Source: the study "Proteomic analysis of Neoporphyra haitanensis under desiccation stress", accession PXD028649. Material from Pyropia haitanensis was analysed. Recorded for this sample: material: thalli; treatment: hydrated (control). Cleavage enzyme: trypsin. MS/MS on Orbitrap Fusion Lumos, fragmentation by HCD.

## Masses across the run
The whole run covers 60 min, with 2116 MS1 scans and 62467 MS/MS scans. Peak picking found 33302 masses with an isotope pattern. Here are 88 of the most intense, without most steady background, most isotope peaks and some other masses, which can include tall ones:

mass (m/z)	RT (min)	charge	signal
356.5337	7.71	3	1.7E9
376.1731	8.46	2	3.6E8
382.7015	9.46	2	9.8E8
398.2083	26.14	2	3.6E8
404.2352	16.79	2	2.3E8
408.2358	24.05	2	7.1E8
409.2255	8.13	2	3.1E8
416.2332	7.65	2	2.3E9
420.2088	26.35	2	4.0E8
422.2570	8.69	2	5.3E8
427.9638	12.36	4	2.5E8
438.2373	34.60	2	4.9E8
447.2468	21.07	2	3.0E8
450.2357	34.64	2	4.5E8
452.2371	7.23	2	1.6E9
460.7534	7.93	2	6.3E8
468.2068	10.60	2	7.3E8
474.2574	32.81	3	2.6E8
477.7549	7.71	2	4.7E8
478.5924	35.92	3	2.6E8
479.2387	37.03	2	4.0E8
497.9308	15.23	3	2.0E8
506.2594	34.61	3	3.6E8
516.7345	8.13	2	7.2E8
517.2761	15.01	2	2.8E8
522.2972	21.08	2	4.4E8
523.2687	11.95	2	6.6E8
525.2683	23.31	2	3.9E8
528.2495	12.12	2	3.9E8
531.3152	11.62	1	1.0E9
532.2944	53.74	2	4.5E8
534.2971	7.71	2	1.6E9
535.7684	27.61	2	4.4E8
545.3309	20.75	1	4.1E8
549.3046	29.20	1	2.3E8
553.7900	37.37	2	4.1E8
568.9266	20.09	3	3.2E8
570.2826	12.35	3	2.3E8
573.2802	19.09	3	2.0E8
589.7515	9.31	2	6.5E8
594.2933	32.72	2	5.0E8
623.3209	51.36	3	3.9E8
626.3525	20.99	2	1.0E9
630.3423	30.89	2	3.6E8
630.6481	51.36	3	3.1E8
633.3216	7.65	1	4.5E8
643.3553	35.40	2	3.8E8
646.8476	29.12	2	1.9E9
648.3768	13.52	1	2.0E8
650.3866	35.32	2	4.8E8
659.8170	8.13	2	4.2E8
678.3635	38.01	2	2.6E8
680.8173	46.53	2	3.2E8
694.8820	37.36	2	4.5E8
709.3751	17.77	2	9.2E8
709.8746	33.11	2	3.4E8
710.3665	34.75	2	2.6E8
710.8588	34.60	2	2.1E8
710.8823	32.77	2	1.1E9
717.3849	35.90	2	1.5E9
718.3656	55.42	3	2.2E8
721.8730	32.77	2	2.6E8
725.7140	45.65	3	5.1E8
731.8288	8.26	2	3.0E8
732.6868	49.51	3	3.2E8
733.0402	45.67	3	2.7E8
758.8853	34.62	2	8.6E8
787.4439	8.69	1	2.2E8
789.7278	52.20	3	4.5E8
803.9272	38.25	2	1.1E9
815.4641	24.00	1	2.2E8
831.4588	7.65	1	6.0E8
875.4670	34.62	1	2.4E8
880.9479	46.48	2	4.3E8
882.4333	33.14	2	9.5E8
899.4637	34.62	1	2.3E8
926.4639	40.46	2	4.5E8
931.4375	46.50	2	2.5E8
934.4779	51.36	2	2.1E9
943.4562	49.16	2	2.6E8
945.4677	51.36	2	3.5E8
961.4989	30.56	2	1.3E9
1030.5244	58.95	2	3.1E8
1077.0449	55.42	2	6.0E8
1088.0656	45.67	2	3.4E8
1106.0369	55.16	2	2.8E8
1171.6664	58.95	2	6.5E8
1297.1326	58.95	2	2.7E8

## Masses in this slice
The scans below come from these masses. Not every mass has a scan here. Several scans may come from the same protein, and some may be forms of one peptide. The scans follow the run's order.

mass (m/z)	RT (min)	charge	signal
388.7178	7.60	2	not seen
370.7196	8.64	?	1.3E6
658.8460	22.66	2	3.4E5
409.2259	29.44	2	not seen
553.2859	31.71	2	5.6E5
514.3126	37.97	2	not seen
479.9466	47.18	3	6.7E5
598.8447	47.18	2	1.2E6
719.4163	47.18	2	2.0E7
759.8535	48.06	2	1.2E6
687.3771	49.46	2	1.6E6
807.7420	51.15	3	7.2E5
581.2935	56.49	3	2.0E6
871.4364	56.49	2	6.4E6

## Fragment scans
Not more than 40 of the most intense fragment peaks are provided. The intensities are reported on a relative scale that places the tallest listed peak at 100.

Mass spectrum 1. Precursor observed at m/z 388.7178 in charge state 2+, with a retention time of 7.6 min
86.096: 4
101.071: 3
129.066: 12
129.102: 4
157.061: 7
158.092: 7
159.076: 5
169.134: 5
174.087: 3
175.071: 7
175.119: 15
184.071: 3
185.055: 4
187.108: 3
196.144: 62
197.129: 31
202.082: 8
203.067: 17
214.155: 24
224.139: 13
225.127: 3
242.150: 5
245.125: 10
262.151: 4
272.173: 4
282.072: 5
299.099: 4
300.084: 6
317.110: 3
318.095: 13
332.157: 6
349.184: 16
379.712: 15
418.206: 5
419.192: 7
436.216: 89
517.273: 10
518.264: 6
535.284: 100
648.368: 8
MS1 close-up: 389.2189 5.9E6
Top candidate: QIVSSSR 0.99
From: Uncharacterized protein (I4F81_001190, A0ACC3BLG3, Pyropia yezoensis)
Peak identities: 175.119 (y1+ +R) | 262.151 (y2+ +S) | 349.184 (y3+ +S) | 436.216 (y4+ +S) | 535.284 (y5+ +V) | 648.368 (y6+ +I) | 242.150 (b2+ +QI) | 158.092 (y1-NH3+) | 245.125 (y2-NH3+) | 332.157 (y3-NH3+) | 418.206 (y4-H2O+) | 419.192 (y4-NH3+) | 517.273 (y5-H2O+) | 224.139 (b2-H2O+) | 225.127 (b2-NH3+) | 101.071 (a1+) | 214.155 (a2+) | 379.712 (p-H2O++) | 157.061 (SS-H2O internal) | 175.071 (SS internal) | 187.108 (VS internal) | 86.096 (Imm-L/I)

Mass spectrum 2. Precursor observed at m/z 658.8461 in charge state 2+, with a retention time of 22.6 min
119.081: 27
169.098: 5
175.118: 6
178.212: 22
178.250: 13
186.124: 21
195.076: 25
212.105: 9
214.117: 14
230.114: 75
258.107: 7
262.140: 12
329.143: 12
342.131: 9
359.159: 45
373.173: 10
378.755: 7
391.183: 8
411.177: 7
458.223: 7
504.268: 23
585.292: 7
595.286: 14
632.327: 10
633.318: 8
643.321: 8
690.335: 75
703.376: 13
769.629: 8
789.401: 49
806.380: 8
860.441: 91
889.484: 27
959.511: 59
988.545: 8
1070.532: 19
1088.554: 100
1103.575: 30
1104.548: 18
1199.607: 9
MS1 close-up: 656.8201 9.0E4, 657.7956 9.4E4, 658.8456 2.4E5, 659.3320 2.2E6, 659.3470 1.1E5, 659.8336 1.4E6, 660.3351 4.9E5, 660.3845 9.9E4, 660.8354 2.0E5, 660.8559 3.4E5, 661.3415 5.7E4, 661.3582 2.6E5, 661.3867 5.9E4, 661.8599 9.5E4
Top candidate: NVDVSVAVQTER 0.99
From: Uncharacterized protein (I4F81_003461, A0ACC3BSN0, Pyropia yezoensis)
Peak identities: 175.118 (y1+ +R) | 632.327 (y5+) | 703.376 (y6+ +A) | 889.484 (y8+ +SV) | 988.545 (y9+ +V) | 1103.575 (y10+ +D) | 214.117 (b2+ +NV) | 329.143 (b3+ +D) | 186.124 (a2+)

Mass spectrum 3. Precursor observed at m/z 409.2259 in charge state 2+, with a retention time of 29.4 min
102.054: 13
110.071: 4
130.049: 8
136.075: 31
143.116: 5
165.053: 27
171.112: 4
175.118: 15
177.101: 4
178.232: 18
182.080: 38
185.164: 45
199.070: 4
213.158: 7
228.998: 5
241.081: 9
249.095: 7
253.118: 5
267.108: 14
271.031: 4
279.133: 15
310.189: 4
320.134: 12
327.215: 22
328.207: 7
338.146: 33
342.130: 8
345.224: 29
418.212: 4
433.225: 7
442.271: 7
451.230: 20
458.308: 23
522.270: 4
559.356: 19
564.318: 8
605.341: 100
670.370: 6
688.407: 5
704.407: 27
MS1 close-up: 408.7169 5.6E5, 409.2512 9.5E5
Top candidate: [Acetyl]-SETLGLR 0.90
From: Uncharacterized protein (I4F81_001190, A0ACC3BLG3, Pyropia yezoensis)
Peak identities: 175.118 (y1+ +R) | 345.224 (y3+ +GL) | 458.308 (y4+ +L) | 559.356 (y5+ +T) | 688.407 (y6+ +E) | 130.049 (b1+ +[Acetyl]-S) | 327.215 (y3-H2O+) | 241.081 (b2-H2O+) | 342.130 (b3-H2O+) | 102.054 (a1+)

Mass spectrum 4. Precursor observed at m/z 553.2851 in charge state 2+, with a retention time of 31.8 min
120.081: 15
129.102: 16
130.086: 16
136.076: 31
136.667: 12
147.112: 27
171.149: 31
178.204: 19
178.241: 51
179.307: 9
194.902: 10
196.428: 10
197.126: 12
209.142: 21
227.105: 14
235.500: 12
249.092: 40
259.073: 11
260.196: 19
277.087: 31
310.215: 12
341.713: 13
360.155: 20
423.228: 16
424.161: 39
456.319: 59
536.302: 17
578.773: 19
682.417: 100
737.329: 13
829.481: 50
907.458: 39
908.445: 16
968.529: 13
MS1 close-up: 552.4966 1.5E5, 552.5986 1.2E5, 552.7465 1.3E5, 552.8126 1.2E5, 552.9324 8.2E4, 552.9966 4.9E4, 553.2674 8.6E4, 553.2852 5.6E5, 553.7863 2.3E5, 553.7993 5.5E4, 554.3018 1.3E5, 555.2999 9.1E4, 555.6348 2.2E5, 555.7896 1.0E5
Top candidate: M[Oxidation]EFPEPVIK 0.99
From: Uncharacterized protein (I4F81_001976, A0ACC3BN31, Pyropia yezoensis)
Peak identities: 147.112 (y1+ +K) | 260.196 (y2+ +I) | 456.319 (y4+ +PV) | 682.417 (y6+ +PE) | 341.713 (y6++) | 829.481 (y7+ +F) | 277.087 (b2+ +M[Oxidation]E) | 424.161 (b3+ +F) | 129.102 (y1-H2O+) | 130.086 (y1-NH3+) | 259.073 (b2-H2O+) | 360.155 (b3-CH4SO+) | 249.092 (a2+) | 227.105 (PE internal) | 310.215 (PVI internal) | 423.228 (PEPV internal) | 120.081 (Imm-F)

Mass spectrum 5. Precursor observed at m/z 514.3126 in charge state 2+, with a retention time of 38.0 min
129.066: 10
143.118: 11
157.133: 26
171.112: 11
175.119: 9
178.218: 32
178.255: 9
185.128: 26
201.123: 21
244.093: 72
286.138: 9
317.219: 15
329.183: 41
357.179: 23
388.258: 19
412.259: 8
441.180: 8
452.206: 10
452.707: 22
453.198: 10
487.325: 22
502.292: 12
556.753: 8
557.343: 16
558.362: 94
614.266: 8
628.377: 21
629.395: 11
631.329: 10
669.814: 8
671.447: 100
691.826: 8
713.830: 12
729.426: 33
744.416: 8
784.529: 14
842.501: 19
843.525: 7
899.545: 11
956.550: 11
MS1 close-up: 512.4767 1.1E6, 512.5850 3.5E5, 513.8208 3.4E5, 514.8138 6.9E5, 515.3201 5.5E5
Top candidate: AGDIIAVAGLK 0.99
From: Uncharacterized protein (I4F81_001976, A0ACC3BN31, Pyropia yezoensis)
Peak identities: 317.219 (y3+ +GLK) | 388.258 (y4+ +A) | 487.325 (y5+ +V) | 558.362 (y6+ +A) | 671.447 (y7+ +I) | 784.529 (y8+ +I) | 129.066 (b2+ +AG) | 244.093 (b3+ +D) | 357.179 (b4+ +I) | 329.183 (a4+) | 143.118 (AV-CO internal) | 157.133 (IA-CO internal) | 171.112 (AV internal) | 185.128 (IA internal)

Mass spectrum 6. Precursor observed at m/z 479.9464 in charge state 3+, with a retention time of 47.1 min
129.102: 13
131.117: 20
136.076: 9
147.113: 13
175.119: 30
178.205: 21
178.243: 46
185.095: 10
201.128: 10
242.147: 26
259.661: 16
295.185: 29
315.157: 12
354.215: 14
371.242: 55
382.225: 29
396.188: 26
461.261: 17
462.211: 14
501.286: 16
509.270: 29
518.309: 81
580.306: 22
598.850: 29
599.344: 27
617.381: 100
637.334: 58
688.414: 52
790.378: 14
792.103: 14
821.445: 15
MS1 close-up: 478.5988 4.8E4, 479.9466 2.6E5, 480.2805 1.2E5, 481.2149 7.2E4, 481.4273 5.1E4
Top candidate: LQPPSNLAVFPVR 0.99
From: Uncharacterized protein (I4F81_005240, A0ACC3BXP8, Pyropia yezoensis)
Peak identities: 175.119 (y1+ +R) | 371.242 (y3+ +PV) | 518.309 (y4+ +F) | 259.661 (y4++) | 617.381 (y5+ +V) | 688.414 (y6+ +A) | 598.850 (y11++) | 242.147 (b2+ +LQ) | 637.334 (b6+) | 821.445 (b8+ +LA) | 354.215 (y3-NH3+) | 501.286 (y4-NH3+) | 396.188 (PPSN internal) | 509.270 (PPSNL internal) | 580.306 (PPSNLA internal)

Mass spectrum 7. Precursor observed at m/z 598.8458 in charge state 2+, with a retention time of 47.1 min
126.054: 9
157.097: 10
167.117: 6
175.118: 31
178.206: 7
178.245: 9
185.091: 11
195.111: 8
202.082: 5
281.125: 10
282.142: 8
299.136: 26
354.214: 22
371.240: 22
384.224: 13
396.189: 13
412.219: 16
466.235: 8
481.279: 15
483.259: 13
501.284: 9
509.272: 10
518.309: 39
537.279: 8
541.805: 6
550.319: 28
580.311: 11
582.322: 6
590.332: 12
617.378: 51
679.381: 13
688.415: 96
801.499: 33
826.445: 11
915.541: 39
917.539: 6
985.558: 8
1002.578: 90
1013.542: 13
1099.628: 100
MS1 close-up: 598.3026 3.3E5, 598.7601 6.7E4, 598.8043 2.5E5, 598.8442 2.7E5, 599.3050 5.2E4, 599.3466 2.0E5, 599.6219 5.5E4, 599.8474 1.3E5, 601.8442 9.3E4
Compared with scan 6, this peptide measures about 241.14 Da lighter. The two peak together, so the shorter may have broken off the longer in the ion source. Shared peaks include scan 6's y1+, y3+, y4+, y5+ and y6+. Moved by the same mass: that scan's b6+ to 396.189 (b4+ here), b8+ to 580.311 (b6+ here).
Top candidate: PPSNLAVFPVR 0.99
From: Uncharacterized protein (I4F81_005240, A0ACC3BXP8, Pyropia yezoensis)
Peak identities: 175.118 (y1+ +R) | 371.240 (y3+ +PV) | 518.309 (y4+ +F) | 617.378 (y5+ +V) | 688.415 (y6+ +A) | 801.499 (y7+ +L) | 915.541 (y8+ +N) | 1002.578 (y9+ +S) | 1099.628 (y10+ +P) | 550.319 (y10++) | 195.111 (b2+ +PP) | 282.142 (b3+ +S) | 396.189 (b4+ +N) | 509.272 (b5+ +L) | 580.311 (b6+ +A) | 679.381 (b7+ +V) | 826.445 (b8+ +F) | 354.214 (y3-NH3+) | 501.284 (y4-NH3+) | 985.558 (y9-NH3+) | 541.805 (y10-NH3++) | 167.117 (a2+) | 481.279 (a5+) | 590.332 (p-NH3++) | 157.097 (PS-CO internal) | 185.091 (PS internal) | 202.082 (SN internal) | 281.125 (PSN-H2O internal) | 299.136 (PSN internal) | 412.219 (PSNL internal) | 483.259 (PSNLA internal) | 582.322 (PSNLAV internal)

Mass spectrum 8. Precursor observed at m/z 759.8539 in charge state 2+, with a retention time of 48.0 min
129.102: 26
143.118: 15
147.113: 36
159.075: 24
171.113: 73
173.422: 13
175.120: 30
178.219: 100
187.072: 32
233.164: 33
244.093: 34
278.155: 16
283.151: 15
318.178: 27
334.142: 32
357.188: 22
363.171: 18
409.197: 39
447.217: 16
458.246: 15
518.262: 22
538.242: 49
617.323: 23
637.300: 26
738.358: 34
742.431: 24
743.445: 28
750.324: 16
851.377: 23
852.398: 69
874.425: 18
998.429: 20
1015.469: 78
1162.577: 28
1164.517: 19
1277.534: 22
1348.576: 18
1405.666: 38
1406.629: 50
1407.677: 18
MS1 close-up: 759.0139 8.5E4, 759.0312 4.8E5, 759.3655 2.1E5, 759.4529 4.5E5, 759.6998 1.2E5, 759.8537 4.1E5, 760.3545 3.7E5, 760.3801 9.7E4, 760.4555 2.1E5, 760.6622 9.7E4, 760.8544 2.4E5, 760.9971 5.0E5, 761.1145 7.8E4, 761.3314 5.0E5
Top candidate: IGADFYNTVEMMK 0.99
From: Uncharacterized protein (I4F81_001976, A0ACC3BN31, Pyropia yezoensis)
Peak identities: 147.113 (y1+ +K) | 278.155 (y2+ +M) | 409.197 (y3+ +M) | 538.242 (y4+ +E) | 637.300 (y5+ +V) | 738.358 (y6+ +T) | 852.398 (y7+ +N) | 1015.469 (y8+ +Y) | 1277.534 (y10+ +DF) | 1348.576 (y11+ +A) | 171.113 (b2+ +IG) | 129.102 (y1-H2O+) | 998.429 (y8-NH3+) | 143.118 (a2+) | 244.093 (GAD internal) | 334.142 (ADF internal)

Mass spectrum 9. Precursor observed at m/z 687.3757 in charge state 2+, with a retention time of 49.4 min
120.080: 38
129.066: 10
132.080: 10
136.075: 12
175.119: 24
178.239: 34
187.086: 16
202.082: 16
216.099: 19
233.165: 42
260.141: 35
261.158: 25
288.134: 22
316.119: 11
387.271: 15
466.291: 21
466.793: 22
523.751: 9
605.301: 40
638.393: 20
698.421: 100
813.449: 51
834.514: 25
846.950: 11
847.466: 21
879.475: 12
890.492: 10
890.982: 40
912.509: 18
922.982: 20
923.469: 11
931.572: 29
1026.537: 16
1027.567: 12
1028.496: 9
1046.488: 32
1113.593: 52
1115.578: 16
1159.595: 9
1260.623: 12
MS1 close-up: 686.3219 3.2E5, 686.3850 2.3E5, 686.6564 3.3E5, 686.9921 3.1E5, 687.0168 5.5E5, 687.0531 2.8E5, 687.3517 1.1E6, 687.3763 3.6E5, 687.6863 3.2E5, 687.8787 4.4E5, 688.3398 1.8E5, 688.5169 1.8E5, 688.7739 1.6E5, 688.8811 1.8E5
Top candidate: FLSNVDPVDVLR 0.99
From: Uncharacterized protein (I4F81_010617, A0ACC3CEC1, Pyropia yezoensis)
Peak identities: 175.119 (y1+ +R) | 387.271 (y3+ +VL) | 698.421 (y6+ +PVD) | 813.449 (y7+ +D) | 912.509 (y8+ +V) | 1026.537 (y9+ +N) | 1113.593 (y10+ +S) | 261.158 (b2+ +FL) | 233.165 (a2+) | 202.082 (SN internal) | 120.080 (Imm-F)

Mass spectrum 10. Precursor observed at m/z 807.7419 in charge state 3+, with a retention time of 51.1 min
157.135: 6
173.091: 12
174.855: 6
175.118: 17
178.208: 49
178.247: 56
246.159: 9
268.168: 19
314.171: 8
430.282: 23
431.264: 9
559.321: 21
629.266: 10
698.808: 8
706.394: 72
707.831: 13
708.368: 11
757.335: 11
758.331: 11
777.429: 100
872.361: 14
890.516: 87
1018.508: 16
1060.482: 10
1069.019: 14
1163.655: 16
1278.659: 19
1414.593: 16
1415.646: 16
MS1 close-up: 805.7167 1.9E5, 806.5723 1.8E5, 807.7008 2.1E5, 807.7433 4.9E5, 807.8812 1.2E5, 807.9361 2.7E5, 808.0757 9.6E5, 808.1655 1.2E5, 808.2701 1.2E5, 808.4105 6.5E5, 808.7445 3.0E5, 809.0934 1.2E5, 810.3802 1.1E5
Top candidate: ATLTDGAYHNVDSSVLAFEIAAR 0.90
From: Uncharacterized protein (I4F81_001976, A0ACC3BN31, Pyropia yezoensis)
Peak identities: 175.118 (y1+ +R) | 246.159 (y2+ +A) | 430.282 (y4+ +IA) | 559.321 (y5+ +E) | 706.394 (y6+ +F) | 777.429 (y7+ +A) | 890.516 (y8+ +L) | 1163.655 (y11+ +SSV) | 1278.659 (y12+ +D) | 173.091 (b2+ +AT) | 268.168 (b3-H2O+) | 707.831 (b14-H2O++) | 757.335 (b15-H2O++) | 314.171 (EIA internal) | 431.264 (VLAF internal)

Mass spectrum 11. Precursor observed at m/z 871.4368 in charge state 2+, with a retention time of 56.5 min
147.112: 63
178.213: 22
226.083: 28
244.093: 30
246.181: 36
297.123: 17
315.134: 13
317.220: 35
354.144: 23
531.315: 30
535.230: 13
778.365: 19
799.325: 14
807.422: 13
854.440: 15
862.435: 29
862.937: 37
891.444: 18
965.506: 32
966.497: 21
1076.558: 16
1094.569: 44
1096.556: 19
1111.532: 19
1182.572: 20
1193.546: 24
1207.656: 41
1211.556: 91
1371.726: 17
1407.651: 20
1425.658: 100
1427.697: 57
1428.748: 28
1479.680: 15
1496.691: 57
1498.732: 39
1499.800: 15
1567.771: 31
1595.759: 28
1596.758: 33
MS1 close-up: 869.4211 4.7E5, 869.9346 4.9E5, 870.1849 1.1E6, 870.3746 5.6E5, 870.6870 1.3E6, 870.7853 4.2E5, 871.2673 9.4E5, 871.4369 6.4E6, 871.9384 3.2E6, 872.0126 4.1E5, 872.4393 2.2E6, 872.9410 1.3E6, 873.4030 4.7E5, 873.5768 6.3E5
Top candidate: ENAGYIEALLDVDAVK with a sodium ion in place of a proton (+21.982 Da); the site is not settled 0.90
From: Uncharacterized protein (I4F81_005240, A0ACC3BXP8, Pyropia yezoensis)
Peak identities: 147.112 (y1+ +K) | 246.181 (y2+ +V) | 317.220 (y3+ +A) | 531.315 (y5+ +VD) | 1094.569 (y10+) | 1207.656 (y11+ +I) | 244.093 (b2+ +EN) | 315.134 (b3+ +A) | 1211.556 (b11+) | 1425.658 (b13+ +VD) | 1496.691 (b14+ +A) | 1595.759 (b15+ +V) | 1076.558 (y10-H2O+) | 226.083 (b2-H2O+) | 297.123 (b3-H2O+) | 354.144 (b4-H2O+) | 1193.546 (b11-H2O+) | 1407.651 (b13-H2O+) | 1479.680 (b14-NH3+) | 1567.771 (a15+) | 862.435 (p-H2O++) | 862.937 (p-H2O++ M+1) | 1596.758 (b15+ M+1)

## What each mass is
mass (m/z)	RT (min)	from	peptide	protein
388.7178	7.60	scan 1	QIVSSSR	Uncharacterized protein (A0ACC3BLG3)
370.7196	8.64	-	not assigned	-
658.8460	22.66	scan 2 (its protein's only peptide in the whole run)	NVDVSVAVQTER	Uncharacterized protein (A0ACC3BSN0) (rests on one peptide)
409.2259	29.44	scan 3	[Acetyl]-SETLGLR	Uncharacterized protein (A0ACC3BLG3)
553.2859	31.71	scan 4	M[Oxidation]EFPEPVIK	Uncharacterized protein (A0ACC3BN31)
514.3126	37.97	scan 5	AGDIIAVAGLK	Uncharacterized protein (A0ACC3BN31)
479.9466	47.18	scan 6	LQPPSNLAVFPVR	Uncharacterized protein (A0ACC3BXP8)
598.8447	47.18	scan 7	PPSNLAVFPVR	Uncharacterized protein (A0ACC3BXP8)
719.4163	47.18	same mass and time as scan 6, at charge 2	LQPPSNLAVFPVR	Uncharacterized protein (A0ACC3BXP8)
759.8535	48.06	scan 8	IGADFYNTVEMMK	Uncharacterized protein (A0ACC3BN31)
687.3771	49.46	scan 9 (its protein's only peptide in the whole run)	FLSNVDPVDVLR	Uncharacterized protein (A0ACC3CEC1) (rests on one peptide)
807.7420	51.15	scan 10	ATLTDGAYHNVDSSVLAFEIAAR	Uncharacterized protein (A0ACC3BN31)
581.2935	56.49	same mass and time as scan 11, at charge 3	ENAGYIEALLDVDAVK and a sodium ion in place of a proton (+21.982 Da), position not fixed by the fragments	Uncharacterized protein (A0ACC3BXP8)
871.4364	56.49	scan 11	ENAGYIEALLDVDAVK, carrying a sodium ion in place of a proton (+21.982 Da) at an undetermined site	Uncharacterized protein (A0ACC3BXP8)

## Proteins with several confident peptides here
- Scans 1 and 3: 2 peptides of Uncharacterized protein (I4F81_001190, A0ACC3BLG3, Pyropia yezoensis). These scans cover residues 2-8 and 121-127 of its 343 residues.
- Scans 4, 5, 8 and 10: 4 peptides of Uncharacterized protein (I4F81_001976, A0ACC3BN31, Pyropia yezoensis). These scans cover residues 212-224, 444-454, 474-482 and 647-669 of its 780 residues.
- Scans 6, 7 and 11: 3 peptides of Uncharacterized protein (I4F81_005240, A0ACC3BXP8, Pyropia yezoensis). These scans cover residues 148-176 of its 199 residues.